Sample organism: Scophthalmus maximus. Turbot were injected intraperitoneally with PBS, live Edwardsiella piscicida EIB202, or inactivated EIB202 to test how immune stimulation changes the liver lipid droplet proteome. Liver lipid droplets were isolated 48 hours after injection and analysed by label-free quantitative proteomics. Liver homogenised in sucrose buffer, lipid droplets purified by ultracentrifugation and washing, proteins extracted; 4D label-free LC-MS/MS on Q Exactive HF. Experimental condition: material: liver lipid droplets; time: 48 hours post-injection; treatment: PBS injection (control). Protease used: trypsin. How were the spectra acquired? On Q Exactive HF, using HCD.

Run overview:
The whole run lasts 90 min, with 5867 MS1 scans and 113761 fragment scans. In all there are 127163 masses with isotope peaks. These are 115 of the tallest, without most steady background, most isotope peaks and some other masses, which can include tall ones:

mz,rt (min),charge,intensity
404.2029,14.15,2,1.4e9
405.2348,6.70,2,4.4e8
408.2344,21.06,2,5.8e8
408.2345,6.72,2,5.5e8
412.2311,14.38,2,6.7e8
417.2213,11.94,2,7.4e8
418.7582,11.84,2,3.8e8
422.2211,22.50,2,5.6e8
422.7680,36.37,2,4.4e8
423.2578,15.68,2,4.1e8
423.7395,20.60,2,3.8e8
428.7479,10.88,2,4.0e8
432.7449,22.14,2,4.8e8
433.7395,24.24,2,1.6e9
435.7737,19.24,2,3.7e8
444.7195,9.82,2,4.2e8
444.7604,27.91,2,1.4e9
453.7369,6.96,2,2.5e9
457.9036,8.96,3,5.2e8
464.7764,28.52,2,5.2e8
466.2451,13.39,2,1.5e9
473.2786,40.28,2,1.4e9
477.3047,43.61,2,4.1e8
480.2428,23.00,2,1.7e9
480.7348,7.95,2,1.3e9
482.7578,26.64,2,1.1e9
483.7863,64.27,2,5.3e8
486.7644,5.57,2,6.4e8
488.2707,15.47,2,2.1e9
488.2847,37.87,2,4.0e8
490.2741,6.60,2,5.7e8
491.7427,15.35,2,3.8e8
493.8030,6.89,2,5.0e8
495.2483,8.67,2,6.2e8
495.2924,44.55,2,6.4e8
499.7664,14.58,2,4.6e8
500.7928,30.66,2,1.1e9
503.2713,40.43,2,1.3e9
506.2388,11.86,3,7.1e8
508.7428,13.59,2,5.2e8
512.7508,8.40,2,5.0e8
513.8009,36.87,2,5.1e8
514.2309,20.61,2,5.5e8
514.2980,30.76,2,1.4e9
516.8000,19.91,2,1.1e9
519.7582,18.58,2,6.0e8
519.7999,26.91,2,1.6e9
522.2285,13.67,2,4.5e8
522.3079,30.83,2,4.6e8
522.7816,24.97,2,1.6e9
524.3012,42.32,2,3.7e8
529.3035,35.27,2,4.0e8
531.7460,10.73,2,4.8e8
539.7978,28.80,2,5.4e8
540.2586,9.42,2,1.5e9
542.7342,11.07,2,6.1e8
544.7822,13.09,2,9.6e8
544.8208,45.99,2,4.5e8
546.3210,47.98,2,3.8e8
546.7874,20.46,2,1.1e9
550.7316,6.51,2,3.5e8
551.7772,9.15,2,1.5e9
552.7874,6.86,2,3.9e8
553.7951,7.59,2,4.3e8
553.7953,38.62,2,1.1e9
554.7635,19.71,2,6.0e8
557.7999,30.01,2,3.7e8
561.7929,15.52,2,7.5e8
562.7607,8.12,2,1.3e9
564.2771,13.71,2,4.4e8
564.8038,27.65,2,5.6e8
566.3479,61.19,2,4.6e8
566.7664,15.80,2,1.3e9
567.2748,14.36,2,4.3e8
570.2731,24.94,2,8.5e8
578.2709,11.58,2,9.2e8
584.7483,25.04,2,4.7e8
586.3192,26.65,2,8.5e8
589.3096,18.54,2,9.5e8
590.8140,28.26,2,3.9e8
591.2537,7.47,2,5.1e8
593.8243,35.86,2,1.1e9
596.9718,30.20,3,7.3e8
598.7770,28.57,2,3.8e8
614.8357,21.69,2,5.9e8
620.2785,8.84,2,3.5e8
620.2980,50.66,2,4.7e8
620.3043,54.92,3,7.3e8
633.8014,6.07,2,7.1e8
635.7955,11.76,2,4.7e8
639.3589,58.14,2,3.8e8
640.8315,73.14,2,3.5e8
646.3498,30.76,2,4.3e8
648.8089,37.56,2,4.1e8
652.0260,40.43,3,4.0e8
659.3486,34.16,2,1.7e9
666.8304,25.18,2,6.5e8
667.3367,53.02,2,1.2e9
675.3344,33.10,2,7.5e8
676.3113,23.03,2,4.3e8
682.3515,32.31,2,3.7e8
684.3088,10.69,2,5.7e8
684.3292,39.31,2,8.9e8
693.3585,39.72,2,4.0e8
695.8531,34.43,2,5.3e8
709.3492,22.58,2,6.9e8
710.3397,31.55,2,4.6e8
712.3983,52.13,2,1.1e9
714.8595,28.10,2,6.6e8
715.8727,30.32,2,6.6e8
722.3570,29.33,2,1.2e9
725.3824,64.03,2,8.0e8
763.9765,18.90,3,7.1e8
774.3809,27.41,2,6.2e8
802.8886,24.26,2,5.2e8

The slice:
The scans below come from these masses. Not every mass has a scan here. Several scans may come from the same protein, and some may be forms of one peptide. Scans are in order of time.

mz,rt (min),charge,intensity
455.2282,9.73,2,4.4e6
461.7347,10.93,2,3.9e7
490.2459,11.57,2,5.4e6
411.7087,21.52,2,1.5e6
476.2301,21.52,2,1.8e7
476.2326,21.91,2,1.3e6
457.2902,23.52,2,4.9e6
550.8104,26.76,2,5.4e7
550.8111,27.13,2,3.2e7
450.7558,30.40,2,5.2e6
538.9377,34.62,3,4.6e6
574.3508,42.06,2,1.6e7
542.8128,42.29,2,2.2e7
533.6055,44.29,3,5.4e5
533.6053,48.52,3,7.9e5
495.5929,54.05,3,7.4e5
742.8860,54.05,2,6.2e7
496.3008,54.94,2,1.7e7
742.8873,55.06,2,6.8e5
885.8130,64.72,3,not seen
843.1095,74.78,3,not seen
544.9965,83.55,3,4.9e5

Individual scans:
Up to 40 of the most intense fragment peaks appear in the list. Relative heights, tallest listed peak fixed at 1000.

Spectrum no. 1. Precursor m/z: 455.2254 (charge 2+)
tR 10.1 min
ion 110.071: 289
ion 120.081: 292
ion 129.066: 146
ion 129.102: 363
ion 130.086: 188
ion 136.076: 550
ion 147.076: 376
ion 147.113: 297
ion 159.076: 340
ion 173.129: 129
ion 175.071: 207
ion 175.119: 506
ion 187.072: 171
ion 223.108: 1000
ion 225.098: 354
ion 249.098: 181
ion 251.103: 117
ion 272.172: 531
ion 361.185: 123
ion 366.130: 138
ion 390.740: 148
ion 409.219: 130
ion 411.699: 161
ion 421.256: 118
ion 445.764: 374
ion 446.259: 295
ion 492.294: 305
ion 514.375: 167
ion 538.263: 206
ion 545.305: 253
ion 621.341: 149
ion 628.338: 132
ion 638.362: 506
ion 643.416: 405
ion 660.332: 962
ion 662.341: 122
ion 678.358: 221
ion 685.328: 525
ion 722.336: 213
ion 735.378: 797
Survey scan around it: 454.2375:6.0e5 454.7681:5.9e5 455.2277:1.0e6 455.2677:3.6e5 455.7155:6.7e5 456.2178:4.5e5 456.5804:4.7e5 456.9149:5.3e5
Possible identities:
- SSGGEAVFR (confidence 0.99)
Peak labels: 120.081 -> imm(F), 147.076 -> a2, 175.071 -> b2, 175.119 -> y1, 421.256 -> y3, 492.294 -> y4, 621.341 -> y5, 678.358 -> y6, 735.378 -> y7

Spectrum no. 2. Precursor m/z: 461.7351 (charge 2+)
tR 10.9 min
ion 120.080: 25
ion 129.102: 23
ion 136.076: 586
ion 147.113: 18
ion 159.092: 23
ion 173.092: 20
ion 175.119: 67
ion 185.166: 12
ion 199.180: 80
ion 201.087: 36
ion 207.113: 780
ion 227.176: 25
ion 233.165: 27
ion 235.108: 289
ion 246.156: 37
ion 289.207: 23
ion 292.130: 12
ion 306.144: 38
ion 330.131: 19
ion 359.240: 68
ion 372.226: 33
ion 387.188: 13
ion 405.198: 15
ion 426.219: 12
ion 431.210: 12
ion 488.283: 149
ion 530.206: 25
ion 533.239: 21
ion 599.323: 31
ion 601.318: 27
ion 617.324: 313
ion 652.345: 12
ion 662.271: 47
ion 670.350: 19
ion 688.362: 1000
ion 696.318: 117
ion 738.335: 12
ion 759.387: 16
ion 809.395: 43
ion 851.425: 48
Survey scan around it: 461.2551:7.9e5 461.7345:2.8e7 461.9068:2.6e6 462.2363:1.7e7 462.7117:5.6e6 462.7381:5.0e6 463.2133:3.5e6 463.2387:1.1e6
Possible identities:
- AYAEELAR (confidence 0.99)
Peak labels: 136.076 -> imm(Y), 173.092 -> internal-AE-CO, 175.119 -> y1, 201.087 -> internal-AE, 207.113 -> a2, 235.108 -> b2, 246.156 -> y2, 306.144 -> b3, 330.131 -> internal-AEE, 359.240 -> y3, 426.219 -> y7 2+, 488.283 -> y4, 617.324 -> y5, 670.350 -> y6-H2O, 688.362 -> y6, 851.425 -> y7

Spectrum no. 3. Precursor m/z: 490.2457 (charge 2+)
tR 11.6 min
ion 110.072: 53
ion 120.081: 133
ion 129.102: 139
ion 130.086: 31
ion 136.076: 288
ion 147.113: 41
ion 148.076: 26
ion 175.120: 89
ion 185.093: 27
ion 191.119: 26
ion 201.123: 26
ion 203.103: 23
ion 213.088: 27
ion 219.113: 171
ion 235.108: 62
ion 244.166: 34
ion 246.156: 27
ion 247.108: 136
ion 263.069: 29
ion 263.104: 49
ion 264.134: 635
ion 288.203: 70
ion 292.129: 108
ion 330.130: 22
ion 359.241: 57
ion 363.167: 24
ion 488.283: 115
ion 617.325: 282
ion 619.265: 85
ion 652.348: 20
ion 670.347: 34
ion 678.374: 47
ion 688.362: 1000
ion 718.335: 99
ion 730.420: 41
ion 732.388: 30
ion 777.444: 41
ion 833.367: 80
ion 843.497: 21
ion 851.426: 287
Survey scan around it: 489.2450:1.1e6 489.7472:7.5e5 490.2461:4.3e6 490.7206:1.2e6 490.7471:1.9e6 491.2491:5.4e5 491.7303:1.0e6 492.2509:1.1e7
Relative to scan 2, this peptide measures about 57.02 Da heavier. The peaks in common include that scan's y1, y2, y3, y4, y5, y6 and y7. Moved by the same mass: scan 2's b2 to 292.129, b3 to 363.167.
Possible identities:
- (cam)-AYAEELAR (confidence 0.85)
Peak labels: 136.076 -> imm(Y), 175.120 -> y1, 235.108 -> internal-YA, 246.156 -> y2, 264.134 -> a2, 292.129 -> b2, 330.130 -> internal-AEE, 359.241 -> y3, 363.167 -> b3, 488.283 -> y4, 617.325 -> y5, 670.347 -> y6-H2O, 688.362 -> y6, 851.426 -> y7

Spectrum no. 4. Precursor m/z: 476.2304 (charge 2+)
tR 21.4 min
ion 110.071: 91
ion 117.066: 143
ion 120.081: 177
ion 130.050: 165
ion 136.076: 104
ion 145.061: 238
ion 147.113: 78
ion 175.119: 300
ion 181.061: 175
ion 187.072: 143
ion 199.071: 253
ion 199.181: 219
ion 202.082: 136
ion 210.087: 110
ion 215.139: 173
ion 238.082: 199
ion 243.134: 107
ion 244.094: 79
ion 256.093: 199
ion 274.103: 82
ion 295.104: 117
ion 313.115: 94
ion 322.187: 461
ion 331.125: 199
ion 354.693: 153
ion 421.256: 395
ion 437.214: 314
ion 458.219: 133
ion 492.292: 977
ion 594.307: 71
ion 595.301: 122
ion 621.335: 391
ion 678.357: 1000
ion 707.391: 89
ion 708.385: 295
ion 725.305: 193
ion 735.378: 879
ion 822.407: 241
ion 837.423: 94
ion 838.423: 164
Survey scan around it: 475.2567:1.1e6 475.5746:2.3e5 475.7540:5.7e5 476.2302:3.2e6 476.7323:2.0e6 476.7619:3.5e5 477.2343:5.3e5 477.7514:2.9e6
Relative to scan 1, this peptide measures about 42.01 Da heavier. Recurring here: scan 1's y1, y3, y4, y5, y6 and y7.
Possible identities:
- (ac)-SSGGEAVFR (confidence 0.99)
Peak labels: 117.066 -> internal-SG-CO, 120.081 -> imm(F), 130.050 -> b1, 145.061 -> internal-SG, 175.119 -> y1, 187.072 -> internal-GE, 199.071 -> b2-H2O, 202.082 -> internal-SGG, 244.094 -> internal-GGE, 256.093 -> b3-H2O, 274.103 -> b3, 313.115 -> b4-H2O, 322.187 -> y2, 331.125 -> b4, 421.256 -> y3, 492.292 -> y4, 621.335 -> y5, 678.357 -> y6, 735.378 -> y7, 822.407 -> y8

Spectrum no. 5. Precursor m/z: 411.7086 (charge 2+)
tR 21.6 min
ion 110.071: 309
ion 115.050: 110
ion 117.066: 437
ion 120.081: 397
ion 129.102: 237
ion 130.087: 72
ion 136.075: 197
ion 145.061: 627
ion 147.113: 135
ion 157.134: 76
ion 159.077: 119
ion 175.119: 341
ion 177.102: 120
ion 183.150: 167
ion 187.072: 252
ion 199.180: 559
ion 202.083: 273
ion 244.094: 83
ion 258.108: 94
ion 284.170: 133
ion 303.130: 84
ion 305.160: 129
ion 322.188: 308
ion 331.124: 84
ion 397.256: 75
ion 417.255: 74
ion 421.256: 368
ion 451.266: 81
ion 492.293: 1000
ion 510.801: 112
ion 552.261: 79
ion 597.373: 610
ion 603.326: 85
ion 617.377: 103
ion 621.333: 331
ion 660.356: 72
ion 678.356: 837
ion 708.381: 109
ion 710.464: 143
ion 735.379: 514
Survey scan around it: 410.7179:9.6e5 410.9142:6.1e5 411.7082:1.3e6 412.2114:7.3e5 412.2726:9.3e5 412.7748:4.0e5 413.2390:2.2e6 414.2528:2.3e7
Relative to scan 1, the neutral mass is about 87.03 Da lighter. Recurring here: that scan's y1, y3, y4, y5, y6 and y7.
Possible identities:
- SGGEAVFR (confidence 0.99)
Peak labels: 115.050 -> internal-GG, 117.066 -> a2, 120.081 -> imm(F), 145.061 -> b2, 159.077 -> internal-GE-CO, 175.119 -> y1, 187.072 -> internal-GE, 202.083 -> b3, 244.094 -> internal-GGE, 258.108 -> internal-GEA, 303.130 -> a4, 305.160 -> y2-NH3, 322.188 -> y2, 331.124 -> b4, 421.256 -> y3, 492.293 -> y4, 603.326 -> y5-H2O, 621.333 -> y5, 678.356 -> y6, 735.379 -> y7

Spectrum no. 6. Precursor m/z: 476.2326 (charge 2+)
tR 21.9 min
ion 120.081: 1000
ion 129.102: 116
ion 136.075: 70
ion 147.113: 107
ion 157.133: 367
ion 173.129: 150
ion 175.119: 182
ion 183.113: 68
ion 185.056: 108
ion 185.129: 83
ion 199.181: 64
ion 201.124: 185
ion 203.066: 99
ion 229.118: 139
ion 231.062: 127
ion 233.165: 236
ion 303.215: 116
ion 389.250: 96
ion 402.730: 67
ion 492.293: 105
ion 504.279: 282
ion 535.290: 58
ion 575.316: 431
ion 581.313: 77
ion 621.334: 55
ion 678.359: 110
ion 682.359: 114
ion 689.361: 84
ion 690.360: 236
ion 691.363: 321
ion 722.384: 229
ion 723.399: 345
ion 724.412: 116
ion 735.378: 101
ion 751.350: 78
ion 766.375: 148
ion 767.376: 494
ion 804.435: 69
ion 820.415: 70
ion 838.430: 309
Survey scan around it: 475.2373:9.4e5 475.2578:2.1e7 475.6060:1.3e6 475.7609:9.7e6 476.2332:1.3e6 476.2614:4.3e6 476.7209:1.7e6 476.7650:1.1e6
Same precursor as scan 4 and at about the same time. The peaks in common include that scan's y1, y4, y5, y6 and y7.
Possible identities:
- (ac)-SSGGEAVFR (confidence 0.99)
Peak labels: 120.081 -> imm(F), 175.119 -> y1, 492.293 -> y4, 621.334 -> y5, 678.359 -> y6, 735.378 -> y7

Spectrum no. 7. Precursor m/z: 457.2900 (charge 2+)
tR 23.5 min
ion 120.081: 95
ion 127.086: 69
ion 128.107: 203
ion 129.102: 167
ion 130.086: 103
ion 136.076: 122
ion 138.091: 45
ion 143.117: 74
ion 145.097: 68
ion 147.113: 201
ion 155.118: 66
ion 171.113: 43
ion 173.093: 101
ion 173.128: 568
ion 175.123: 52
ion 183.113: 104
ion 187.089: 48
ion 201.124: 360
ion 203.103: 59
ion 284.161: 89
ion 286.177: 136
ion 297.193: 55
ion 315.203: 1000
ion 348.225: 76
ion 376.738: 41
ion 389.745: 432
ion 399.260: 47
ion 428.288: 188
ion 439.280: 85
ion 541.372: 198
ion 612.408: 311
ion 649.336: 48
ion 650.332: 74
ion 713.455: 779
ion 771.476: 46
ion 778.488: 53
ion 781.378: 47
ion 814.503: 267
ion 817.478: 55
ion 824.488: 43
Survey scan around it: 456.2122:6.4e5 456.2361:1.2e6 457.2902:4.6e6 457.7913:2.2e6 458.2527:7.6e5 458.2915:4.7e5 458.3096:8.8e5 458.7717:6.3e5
Possible identities:
- VTTALLPAK (confidence 0.99)
Peak labels: 129.102 -> y1-H2O, 130.086 -> y1-NH3, 145.097 -> internal-TA-CO, 147.113 -> y1, 173.093 -> internal-TA, 173.128 -> a2, 183.113 -> b2-H2O, 201.124 -> b2, 203.103 -> internal-TT, 284.161 -> b3-H2O, 286.177 -> internal-TAL, 297.193 -> y3-H2O, 315.203 -> y3, 348.225 -> y7-H2O 2+, 399.260 -> internal-TALL, 428.288 -> y4, 541.372 -> y5, 612.408 -> y6, 713.455 -> y7, 814.503 -> y8

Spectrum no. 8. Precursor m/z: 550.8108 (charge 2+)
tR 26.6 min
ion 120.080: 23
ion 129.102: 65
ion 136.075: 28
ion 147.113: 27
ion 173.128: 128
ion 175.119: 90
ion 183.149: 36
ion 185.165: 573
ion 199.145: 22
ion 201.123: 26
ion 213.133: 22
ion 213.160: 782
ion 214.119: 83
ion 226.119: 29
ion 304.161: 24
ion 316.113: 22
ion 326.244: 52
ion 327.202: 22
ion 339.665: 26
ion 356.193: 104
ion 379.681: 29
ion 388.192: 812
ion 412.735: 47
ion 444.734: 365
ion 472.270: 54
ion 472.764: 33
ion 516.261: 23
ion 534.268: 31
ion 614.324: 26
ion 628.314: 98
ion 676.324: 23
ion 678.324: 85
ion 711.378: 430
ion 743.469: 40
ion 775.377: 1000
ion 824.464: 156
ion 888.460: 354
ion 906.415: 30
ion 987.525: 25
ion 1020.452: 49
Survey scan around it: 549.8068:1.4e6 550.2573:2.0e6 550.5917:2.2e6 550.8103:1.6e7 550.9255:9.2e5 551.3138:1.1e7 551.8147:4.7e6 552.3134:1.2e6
Possible identities:
- LVLPQM(ox)VER (confidence 0.99)
Peak labels: 175.119 -> y1, 185.165 -> a2, 213.160 -> b2, 226.119 -> internal-PQ, 304.161 -> y2, 326.244 -> b3, 339.665 -> y5 2+, 356.193 -> y6-CH4SO 2+, 379.681 -> y6-NH3 2+, 388.192 -> y6 2+, 412.735 -> y7-CH4SO 2+, 444.734 -> y7 2+, 614.324 -> y5-CH4SO, 678.324 -> y5, 711.378 -> y6-CH4SO, 775.377 -> y6, 824.464 -> y7-CH4SO, 888.460 -> y7, 987.525 -> y8

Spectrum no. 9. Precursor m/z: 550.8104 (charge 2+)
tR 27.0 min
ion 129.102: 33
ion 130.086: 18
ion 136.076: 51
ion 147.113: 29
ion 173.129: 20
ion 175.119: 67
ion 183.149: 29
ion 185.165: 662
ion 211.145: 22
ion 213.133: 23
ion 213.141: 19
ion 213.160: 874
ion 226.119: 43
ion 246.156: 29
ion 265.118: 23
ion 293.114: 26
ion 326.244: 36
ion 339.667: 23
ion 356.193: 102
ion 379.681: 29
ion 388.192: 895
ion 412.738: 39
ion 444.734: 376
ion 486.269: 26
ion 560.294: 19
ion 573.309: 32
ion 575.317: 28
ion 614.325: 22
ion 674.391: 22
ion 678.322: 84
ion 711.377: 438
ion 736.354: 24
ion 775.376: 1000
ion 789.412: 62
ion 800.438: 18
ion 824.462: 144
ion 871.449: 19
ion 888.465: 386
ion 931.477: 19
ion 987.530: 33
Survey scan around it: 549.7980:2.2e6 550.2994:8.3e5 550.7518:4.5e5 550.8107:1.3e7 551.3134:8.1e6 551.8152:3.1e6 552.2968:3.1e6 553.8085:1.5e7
Same precursor as scan 8 and at about the same time. The peaks in common include scan 8's y1, y5, y5 2+, y6, y6 2+, y7, y7 2+ and y8.
Possible identities:
- LVLPQM(ox)VER (confidence 0.99)
Peak labels: 175.119 -> y1, 183.149 -> internal-LP-CO, 185.165 -> a2, 211.145 -> internal-LP, 213.160 -> b2, 226.119 -> internal-PQ, 326.244 -> b3, 339.667 -> y5 2+, 356.193 -> y6-CH4SO 2+, 379.681 -> y6-NH3 2+, 388.192 -> y6 2+, 444.734 -> y7 2+, 486.269 -> y4-CH4SO, 614.325 -> y5-CH4SO, 678.322 -> y5, 711.377 -> y6-CH4SO, 775.376 -> y6, 824.462 -> y7-CH4SO, 888.465 -> y7, 987.530 -> y8

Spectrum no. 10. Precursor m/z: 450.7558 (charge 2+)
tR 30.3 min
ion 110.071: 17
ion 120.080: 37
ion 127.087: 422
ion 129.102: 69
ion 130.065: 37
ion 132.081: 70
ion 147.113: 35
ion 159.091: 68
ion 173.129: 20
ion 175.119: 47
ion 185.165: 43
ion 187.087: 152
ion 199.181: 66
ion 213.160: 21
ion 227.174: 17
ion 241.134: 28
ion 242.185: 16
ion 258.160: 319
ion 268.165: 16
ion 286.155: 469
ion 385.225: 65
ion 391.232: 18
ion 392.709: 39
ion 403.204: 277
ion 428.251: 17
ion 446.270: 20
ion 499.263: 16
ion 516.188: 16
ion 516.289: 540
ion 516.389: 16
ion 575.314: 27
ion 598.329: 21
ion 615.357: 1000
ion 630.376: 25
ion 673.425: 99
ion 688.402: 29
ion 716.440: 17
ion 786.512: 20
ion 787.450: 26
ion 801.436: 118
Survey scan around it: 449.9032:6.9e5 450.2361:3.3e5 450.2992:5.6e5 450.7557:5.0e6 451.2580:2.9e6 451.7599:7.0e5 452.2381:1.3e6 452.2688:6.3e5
Possible identities:
- VWVLGNGR (confidence 0.99)
Peak labels: 159.091 -> imm(W), 175.119 -> y1, 185.165 -> internal-VL-CO, 213.160 -> internal-VL, 258.160 -> a2, 286.155 -> b2, 385.225 -> b3, 392.709 -> y7-NH3 2+, 403.204 -> y4, 499.263 -> y5-NH3, 516.289 -> y5, 598.329 -> y6-NH3, 615.357 -> y6, 801.436 -> y7

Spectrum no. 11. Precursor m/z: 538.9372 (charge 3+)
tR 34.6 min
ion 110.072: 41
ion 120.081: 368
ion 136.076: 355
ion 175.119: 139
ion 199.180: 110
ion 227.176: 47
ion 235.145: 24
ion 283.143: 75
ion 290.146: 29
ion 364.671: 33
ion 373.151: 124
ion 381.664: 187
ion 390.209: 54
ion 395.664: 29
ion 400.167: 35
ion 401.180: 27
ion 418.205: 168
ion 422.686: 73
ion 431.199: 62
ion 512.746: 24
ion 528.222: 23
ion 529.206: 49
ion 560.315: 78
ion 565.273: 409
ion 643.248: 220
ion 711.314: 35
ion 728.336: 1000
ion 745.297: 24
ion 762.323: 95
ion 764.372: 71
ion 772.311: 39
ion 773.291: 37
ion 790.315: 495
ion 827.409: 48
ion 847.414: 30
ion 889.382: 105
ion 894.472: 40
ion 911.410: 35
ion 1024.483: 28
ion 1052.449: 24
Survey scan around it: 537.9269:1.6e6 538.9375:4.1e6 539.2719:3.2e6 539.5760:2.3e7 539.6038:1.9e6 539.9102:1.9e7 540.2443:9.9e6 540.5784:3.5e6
Possible identities:
- ILNSYLM(ox)GM(ox)GLSQR (confidence 0.99)
Peak labels: 136.076 -> imm(Y), 175.119 -> y1, 199.180 -> a2, 227.176 -> b2, 390.209 -> y3, 512.746 -> y9 2+, 560.315 -> y5, 764.372 -> y7, 847.414 -> y8-CH4SO, 911.410 -> y8, 1024.483 -> y9
Probable co-eluting peptide: FDHENFVYFQDR [z=3] - 290.146 -> y2, 418.205 -> y3, 529.206 -> b4, 565.273 -> y4, 643.248 -> b5, 728.336 -> y5, 790.315 -> b6, 827.409 -> y6, 889.382 -> b7, 1052.449 -> b8

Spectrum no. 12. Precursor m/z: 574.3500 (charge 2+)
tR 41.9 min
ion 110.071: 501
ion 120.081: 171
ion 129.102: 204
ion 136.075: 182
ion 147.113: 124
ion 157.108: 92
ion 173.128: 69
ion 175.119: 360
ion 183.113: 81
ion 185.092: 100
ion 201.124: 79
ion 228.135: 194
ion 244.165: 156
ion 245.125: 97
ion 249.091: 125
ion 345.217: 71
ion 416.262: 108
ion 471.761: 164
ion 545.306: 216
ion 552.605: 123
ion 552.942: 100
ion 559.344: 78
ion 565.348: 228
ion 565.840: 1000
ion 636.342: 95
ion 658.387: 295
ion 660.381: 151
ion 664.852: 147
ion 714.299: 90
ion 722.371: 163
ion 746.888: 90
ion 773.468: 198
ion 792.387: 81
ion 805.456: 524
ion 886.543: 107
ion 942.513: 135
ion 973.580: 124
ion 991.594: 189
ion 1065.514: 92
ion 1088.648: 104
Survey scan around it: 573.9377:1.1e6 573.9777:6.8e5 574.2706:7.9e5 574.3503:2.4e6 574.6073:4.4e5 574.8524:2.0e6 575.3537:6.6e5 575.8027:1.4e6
Possible identities:
- RGFSIVLISR (confidence 0.99)
Peak labels: 120.081 -> imm(F), 157.108 -> y1-H2O, 175.119 -> y1, 245.125 -> y2-NH3, 565.348 -> p-H2O 2+, 565.840 -> p-NH3 2+, 660.381 -> b6, 773.468 -> b7, 886.543 -> b8, 973.580 -> b9, 991.594 -> y9

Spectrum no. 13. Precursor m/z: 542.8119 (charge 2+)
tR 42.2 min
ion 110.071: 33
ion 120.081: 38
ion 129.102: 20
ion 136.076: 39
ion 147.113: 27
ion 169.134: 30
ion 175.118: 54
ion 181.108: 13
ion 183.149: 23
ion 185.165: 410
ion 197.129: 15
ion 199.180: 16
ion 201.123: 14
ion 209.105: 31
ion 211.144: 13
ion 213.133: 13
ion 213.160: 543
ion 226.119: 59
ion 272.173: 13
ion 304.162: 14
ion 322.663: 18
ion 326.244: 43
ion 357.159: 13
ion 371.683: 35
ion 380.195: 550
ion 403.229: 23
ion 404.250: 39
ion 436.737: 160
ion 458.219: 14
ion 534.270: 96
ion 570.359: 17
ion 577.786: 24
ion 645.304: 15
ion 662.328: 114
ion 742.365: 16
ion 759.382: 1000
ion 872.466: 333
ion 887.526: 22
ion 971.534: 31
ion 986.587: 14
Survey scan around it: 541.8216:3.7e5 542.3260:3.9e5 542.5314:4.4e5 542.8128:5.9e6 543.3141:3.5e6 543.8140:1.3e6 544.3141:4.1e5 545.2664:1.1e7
Against scan 9, the neutral mass is about 16.00 Da lighter. The peaks in common include scan 9's b2, b3 and y1. Moved by the same mass, divided by the ion's charge: scan 9's y5 to 662.328, y6 to 759.382, y6 2+ to 380.195, y7 to 872.466, y7 2+ to 436.737.
Possible identities:
- LVLPQMVER (confidence 0.99)
Peak labels: 175.118 -> y1, 183.149 -> internal-LP-CO, 185.165 -> a2, 211.144 -> internal-LP, 213.160 -> b2, 226.119 -> internal-PQ, 304.162 -> y2, 322.663 -> y5-H2O 2+, 326.244 -> b3, 357.159 -> internal-PQM, 371.683 -> y6-NH3 2+, 380.195 -> y6 2+, 403.229 -> y3, 436.737 -> y7 2+, 534.270 -> y4, 645.304 -> y5-NH3, 662.328 -> y5, 759.382 -> y6, 872.466 -> y7, 971.534 -> y8

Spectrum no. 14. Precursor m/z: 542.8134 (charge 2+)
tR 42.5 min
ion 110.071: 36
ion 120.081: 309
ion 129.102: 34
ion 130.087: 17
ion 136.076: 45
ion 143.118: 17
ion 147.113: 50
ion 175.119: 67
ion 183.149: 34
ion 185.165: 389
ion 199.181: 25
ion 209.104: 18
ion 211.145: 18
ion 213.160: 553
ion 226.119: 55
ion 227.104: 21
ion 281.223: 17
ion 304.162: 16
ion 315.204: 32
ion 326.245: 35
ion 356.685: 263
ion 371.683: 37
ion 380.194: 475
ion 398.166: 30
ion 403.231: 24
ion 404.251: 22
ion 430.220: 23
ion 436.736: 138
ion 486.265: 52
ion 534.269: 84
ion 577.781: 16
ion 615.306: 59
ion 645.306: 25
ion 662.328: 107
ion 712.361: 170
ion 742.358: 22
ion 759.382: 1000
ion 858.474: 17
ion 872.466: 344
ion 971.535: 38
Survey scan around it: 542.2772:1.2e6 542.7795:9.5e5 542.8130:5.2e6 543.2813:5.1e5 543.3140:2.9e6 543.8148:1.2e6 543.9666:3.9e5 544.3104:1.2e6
The same precursor as scan 13 and at about the same time. Recurring here: that scan's y3, y4, y5, y6, y6 2+, y7, y7 2+ and y8.
Possible identities:
- LVLPQMVER (confidence 0.99)
Peak labels: 175.119 -> y1, 183.149 -> internal-LP-CO, 185.165 -> a2, 211.145 -> internal-LP, 213.160 -> b2, 226.119 -> internal-PQ, 304.162 -> y2, 326.245 -> b3, 371.683 -> y6-NH3 2+, 380.194 -> y6 2+, 403.231 -> y3, 436.736 -> y7 2+, 534.269 -> y4, 645.306 -> y5-NH3, 662.328 -> y5, 742.358 -> y6-NH3, 759.382 -> y6, 872.466 -> y7, 971.535 -> y8

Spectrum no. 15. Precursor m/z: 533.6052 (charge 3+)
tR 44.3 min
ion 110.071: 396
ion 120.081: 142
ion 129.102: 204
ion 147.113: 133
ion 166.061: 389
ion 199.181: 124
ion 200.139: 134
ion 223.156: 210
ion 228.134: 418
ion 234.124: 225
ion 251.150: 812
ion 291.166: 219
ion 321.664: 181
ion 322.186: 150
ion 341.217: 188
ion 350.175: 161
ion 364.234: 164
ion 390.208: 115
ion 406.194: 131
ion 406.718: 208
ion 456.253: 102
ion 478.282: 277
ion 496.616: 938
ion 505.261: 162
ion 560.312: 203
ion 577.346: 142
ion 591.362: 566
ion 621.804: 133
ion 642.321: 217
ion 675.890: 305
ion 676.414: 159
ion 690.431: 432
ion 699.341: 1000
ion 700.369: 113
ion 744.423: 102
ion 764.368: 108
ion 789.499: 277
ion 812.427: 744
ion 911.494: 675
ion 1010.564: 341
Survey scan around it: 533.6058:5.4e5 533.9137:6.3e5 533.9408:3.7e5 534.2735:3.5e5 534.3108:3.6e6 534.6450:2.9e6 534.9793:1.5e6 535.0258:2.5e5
Relative to scan 11, this peptide measures about 16.00 Da lighter. Shared peaks include scan 11's y3, y5 and y7.
Possible identities:
- ILNSYLMGM(ox)GLSQR (confidence 0.80)
- ILNSYLM(ox)GMGLSQR (confidence 0.05)
Peak labels (first sequence): 199.181 -> a2, 341.217 -> b3, 390.208 -> y3, 560.312 -> y5, 700.369 -> y7-CH4SO, 764.368 -> y7

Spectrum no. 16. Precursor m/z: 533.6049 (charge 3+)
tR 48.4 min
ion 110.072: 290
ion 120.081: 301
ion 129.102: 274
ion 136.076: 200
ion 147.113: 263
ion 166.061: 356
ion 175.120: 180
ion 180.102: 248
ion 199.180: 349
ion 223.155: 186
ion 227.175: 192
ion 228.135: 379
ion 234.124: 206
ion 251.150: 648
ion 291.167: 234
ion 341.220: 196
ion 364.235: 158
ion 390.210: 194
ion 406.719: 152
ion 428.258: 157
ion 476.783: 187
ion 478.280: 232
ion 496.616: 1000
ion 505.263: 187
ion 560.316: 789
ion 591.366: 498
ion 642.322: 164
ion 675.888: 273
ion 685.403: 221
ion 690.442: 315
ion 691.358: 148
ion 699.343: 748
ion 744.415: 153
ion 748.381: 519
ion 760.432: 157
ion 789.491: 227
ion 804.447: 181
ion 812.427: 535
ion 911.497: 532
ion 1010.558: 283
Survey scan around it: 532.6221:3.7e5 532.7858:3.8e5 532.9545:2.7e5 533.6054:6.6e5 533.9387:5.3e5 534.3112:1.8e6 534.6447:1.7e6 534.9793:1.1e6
Relative to scan 11, the neutral mass is about 16.00 Da lighter. The peaks in common include that scan's b2, y1, y3 and y5. Shifted by that mass: that scan's y7 to 748.381.
Possible identities:
- ILNSYLM(ox)GMGLSQR (confidence 0.99)
Peak labels: 136.076 -> imm(Y), 175.120 -> y1, 199.180 -> a2, 227.175 -> b2, 341.220 -> b3, 390.210 -> y3, 428.258 -> b4, 560.316 -> y5, 691.358 -> y6, 748.381 -> y7

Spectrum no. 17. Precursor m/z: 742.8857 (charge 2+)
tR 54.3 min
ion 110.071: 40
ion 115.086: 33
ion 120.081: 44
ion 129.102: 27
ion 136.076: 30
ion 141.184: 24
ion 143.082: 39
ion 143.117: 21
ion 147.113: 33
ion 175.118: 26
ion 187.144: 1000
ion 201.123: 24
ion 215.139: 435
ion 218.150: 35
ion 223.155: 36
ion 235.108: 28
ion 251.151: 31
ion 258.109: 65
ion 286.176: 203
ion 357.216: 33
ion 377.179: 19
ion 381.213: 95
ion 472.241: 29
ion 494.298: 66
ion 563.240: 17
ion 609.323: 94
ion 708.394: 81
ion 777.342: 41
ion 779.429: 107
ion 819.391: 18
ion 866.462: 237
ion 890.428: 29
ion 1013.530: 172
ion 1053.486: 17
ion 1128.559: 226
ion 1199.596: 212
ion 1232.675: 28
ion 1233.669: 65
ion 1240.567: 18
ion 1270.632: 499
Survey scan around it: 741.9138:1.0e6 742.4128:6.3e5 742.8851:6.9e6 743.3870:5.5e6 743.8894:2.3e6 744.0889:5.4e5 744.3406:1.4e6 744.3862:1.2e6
Possible identities:
- TIAADFSAVDIYAK (confidence 0.99)
Peak labels: 115.086 -> internal-AA-CO, 120.081 -> imm(F), 129.102 -> y1-H2O, 136.076 -> imm(Y), 143.082 -> internal-AA, 147.113 -> y1, 187.144 -> a2, 201.123 -> y2-NH3, 215.139 -> b2, 218.150 -> y2, 235.108 -> internal-FS, 258.109 -> internal-AAD, 286.176 -> b3, 357.216 -> b4, 381.213 -> y3, 472.241 -> b5, 494.298 -> y4, 609.323 -> y5, 708.394 -> y6, 779.429 -> y7, 866.462 -> y8, 1013.530 -> y9, 1128.559 -> y10, 1199.596 -> y11, 1270.632 -> y12

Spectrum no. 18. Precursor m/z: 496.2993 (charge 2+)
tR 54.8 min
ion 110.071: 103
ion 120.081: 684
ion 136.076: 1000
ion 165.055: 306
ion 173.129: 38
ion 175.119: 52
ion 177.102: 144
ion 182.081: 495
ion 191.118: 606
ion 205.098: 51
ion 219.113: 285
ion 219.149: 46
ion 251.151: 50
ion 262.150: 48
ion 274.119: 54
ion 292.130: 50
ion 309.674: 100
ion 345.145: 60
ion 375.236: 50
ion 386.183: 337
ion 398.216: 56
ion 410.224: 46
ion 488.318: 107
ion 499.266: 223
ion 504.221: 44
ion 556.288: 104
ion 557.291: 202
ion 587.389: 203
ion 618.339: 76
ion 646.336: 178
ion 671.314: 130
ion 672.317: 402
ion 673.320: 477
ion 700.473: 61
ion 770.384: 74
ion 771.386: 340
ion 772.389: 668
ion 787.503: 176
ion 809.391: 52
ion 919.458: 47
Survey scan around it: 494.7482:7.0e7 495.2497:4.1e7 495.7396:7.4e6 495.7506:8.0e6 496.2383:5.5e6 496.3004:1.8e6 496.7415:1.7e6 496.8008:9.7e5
Possible identities:
- GFSIVLISR (confidence 0.99)
Peak labels: 120.081 -> imm(F), 175.119 -> y1, 177.102 -> a2, 205.098 -> b2, 262.150 -> y2, 274.119 -> b3-H2O, 292.130 -> b3, 375.236 -> y3, 488.318 -> y4, 587.389 -> y5, 700.473 -> y6, 787.503 -> y7

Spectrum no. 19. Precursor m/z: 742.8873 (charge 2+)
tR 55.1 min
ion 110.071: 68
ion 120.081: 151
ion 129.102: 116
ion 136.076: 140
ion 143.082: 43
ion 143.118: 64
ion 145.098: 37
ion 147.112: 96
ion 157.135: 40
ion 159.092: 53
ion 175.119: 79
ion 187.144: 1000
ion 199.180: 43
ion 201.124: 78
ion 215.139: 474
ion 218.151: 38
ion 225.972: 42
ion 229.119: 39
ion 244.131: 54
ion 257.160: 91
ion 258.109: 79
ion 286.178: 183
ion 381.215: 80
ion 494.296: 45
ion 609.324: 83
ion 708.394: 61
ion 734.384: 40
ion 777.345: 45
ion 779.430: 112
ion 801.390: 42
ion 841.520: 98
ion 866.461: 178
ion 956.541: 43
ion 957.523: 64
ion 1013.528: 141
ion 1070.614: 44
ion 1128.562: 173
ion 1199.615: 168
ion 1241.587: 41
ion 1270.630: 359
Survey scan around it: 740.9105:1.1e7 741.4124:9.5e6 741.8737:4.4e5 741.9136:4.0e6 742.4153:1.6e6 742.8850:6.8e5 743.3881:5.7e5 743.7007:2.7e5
The same precursor as scan 17. Shared peaks include scan 17's y5, y6, y7, y8, y9, y10, y11 and y12.
Possible identities:
- TIAADFSAVDIYAK (confidence 0.99)
Peak labels: 120.081 -> imm(F), 129.102 -> y1-H2O, 136.076 -> imm(Y), 143.082 -> internal-AA, 147.112 -> y1, 187.144 -> a2, 201.124 -> y2-NH3, 215.139 -> b2, 218.151 -> y2, 229.119 -> internal-DI, 258.109 -> internal-AAD, 286.178 -> b3, 381.215 -> y3, 494.296 -> y4, 609.324 -> y5, 708.394 -> y6, 734.384 -> p-NH3 2+, 779.430 -> y7, 866.461 -> y8, 1013.528 -> y9, 1128.562 -> y10, 1199.615 -> y11, 1270.630 -> y12

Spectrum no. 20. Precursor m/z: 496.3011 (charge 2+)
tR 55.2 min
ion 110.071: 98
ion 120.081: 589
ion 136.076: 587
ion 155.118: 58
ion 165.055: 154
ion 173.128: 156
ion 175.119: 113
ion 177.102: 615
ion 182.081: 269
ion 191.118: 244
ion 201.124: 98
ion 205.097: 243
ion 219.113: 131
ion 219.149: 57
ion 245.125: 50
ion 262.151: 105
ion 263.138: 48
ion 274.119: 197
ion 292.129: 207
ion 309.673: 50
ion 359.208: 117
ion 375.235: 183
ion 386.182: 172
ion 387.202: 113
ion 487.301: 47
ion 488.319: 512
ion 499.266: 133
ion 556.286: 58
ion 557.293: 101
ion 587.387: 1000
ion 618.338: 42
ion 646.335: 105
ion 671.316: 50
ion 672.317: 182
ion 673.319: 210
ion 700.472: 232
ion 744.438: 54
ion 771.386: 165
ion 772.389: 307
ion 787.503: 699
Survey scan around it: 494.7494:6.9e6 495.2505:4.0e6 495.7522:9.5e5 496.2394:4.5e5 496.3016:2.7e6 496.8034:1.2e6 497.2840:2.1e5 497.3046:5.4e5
Same precursor as scan 18 and at about the same time. Recurring here: that scan's b3, y1, y2, y3, y4, y5, y6 and y7.
Possible identities:
- GFSIVLISR (confidence 0.99)
Peak labels: 120.081 -> imm(F), 173.128 -> internal-SI-CO, 175.119 -> y1, 177.102 -> a2, 201.124 -> internal-SI, 205.097 -> b2, 245.125 -> y2-NH3, 262.151 -> y2, 274.119 -> b3-H2O, 292.129 -> b3, 375.235 -> y3, 387.202 -> b4-H2O, 488.319 -> y4, 587.387 -> y5, 700.472 -> y6, 787.503 -> y7

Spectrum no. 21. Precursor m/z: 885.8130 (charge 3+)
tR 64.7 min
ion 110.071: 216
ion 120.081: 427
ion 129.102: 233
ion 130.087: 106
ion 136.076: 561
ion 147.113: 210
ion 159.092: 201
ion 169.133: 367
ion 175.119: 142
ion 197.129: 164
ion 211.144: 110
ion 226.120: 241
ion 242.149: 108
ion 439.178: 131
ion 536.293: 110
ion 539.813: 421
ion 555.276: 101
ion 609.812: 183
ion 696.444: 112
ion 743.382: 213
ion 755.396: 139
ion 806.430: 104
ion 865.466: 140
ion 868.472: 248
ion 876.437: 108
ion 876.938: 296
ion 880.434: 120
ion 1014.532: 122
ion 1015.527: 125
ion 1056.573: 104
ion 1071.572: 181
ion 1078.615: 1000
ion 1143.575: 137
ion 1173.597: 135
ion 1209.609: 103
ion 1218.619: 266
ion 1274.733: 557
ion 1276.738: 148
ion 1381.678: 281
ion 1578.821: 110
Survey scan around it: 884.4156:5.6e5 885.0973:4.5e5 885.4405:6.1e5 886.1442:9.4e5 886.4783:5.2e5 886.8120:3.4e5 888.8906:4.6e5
Possible identities:
- KGAVLNISSGSGM(ox)YPVPLLTVYSASK (confidence 0.90)
Peak labels: 120.081 -> b3-H2O 2+, 129.102 -> y1-H2O, 130.087 -> y1-NH3, 136.076 -> imm(Y), 147.113 -> y1, 169.133 -> internal-PV-CO, 197.129 -> internal-PV, 211.144 -> internal-PL, 536.293 -> b12 2+, 539.813 -> y10 2+, 555.276 -> y5, 609.812 -> b13 2+, 696.444 -> b7, 755.396 -> y7, 868.472 -> y8, 1071.572 -> b12, 1078.615 -> y10, 1218.619 -> b13, 1274.733 -> y12, 1381.678 -> b14

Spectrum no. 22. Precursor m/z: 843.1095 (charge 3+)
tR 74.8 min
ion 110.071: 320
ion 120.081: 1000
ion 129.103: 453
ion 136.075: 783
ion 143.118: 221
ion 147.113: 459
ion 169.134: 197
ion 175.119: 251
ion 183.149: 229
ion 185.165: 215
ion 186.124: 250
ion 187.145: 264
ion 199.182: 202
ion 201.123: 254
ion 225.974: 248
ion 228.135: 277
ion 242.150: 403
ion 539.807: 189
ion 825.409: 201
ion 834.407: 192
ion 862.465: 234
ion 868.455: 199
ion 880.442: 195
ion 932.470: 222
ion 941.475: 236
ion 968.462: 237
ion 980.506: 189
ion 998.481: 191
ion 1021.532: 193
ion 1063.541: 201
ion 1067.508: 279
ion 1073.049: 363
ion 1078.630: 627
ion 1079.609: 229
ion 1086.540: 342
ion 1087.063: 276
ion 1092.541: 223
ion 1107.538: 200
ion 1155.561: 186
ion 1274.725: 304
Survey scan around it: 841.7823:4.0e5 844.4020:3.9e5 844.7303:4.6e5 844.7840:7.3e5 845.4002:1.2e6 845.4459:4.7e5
Possible identities:
- GAVLNISSGSGM(ox)YPVPLLTVYSASK (confidence 0.40)
Peak labels: 129.103 -> y1-H2O, 136.075 -> imm(Y), 147.113 -> y1, 228.135 -> b3, 539.807 -> y10 2+, 868.455 -> b10-H2O, 980.506 -> y19 2+, 1078.630 -> y10, 1274.725 -> y12

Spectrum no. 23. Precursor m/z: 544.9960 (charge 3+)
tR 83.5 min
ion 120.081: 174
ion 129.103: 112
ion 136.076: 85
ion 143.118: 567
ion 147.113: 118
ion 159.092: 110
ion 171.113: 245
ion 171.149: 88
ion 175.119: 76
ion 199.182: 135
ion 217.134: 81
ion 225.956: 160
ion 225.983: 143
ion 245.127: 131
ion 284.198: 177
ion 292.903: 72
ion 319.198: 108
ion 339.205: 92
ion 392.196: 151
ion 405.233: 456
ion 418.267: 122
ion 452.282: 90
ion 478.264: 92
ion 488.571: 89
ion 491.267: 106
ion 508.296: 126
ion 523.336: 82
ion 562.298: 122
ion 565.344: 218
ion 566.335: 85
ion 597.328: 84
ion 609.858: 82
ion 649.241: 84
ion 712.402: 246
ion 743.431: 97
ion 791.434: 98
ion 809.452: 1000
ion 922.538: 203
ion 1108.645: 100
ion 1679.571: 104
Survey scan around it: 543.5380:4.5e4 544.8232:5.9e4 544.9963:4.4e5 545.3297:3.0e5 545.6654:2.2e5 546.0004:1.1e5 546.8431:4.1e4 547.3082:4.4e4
Possible identities:
- GIIIQSVLPFFVATK (confidence 0.99)
Peak labels: 120.081 -> imm(F), 129.103 -> y1-H2O, 143.118 -> a2, 147.113 -> y1, 171.113 -> b2, 217.134 -> internal-PF-CO, 245.127 -> internal-PF, 284.198 -> b3, 319.198 -> y3, 392.196 -> internal-PFF, 405.233 -> y7 2+, 418.267 -> y4, 491.267 -> internal-PFFV, 565.344 -> y5, 609.858 -> y11-H2O 2+, 712.402 -> y6, 791.434 -> y7-H2O, 809.452 -> y7, 922.538 -> y8, 1108.645 -> y10

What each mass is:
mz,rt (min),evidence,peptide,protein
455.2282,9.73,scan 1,SSGGEAVFR,Uncharacterized protein (A0A2U9BBE3)
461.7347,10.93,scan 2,AYAEELAR,Uncharacterized protein (A0A2U9BBE3)
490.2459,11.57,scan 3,(cam)-AYAEELAR,Uncharacterized protein (A0A2U9BBE3)
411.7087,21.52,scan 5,SGGEAVFR,Uncharacterized protein (A0A2U9BBE3)
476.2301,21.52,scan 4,(ac)-SSGGEAVFR,Uncharacterized protein (A0A2U9BBE3)
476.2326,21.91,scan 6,(ac)-SSGGEAVFR,Uncharacterized protein (A0A2U9BBE3)
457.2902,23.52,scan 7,VTTALLPAK,Uncharacterized protein (A0A2U9BBE3)
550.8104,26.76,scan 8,LVLPQM(ox)VER,Uncharacterized protein (A0A2U9BBE3)
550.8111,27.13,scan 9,LVLPQM(ox)VER,Uncharacterized protein (A0A2U9BBE3)
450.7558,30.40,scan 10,VWVLGNGR,Uncharacterized protein (A0A2U9BBE3)
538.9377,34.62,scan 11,ILNSYLM(ox)GM(ox)GLSQR,Uncharacterized protein (A0A2U9BBE3)
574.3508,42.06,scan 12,RGFSIVLISR,Uncharacterized protein (A0A2U9BBE3)
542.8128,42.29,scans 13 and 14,LVLPQMVER,Uncharacterized protein (A0A2U9BBE3)
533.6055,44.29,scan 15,ILNSYLMGM(ox)GLSQR (site uncertain),Uncharacterized protein (A0A2U9BBE3)
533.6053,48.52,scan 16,ILNSYLM(ox)GMGLSQR,Uncharacterized protein (A0A2U9BBE3)
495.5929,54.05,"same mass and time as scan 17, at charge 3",TIAADFSAVDIYAK,Uncharacterized protein (A0A2U9BBE3)
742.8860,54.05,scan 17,TIAADFSAVDIYAK,Uncharacterized protein (A0A2U9BBE3)
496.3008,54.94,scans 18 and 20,GFSIVLISR,Uncharacterized protein (A0A2U9BBE3)
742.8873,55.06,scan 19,TIAADFSAVDIYAK,Uncharacterized protein (A0A2U9BBE3)
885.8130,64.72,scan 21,KGAVLNISSGSGM(ox)YPVPLLTVYSASK,Uncharacterized protein (A0A2U9BBE3)
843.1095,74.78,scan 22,GAVLNISSGSGM(ox)YPVPLLTVYSASK (only a guess),"Uncharacterized protein (A0A2U9BBE3), if the peptide is right"
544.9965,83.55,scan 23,GIIIQSVLPFFVATK,Uncharacterized protein (A0A2U9BBE3)

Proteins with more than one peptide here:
- Scans 1, 2, 3, 4, 5, 6, 7, 8, 9, 10, 11, 12, 13, 14, 15, 16, 17, 18, 19, 20, 21 and 23: 12 peptides of Uncharacterized protein (SMAX5B_005659, A0A2U9BBE3). These scans cover residues 2-10, 41-48, 71-88, 110-123, 177-185, 187-212, 230-244 and 287-309 of its 319 residues. Scan 22 may belong here too.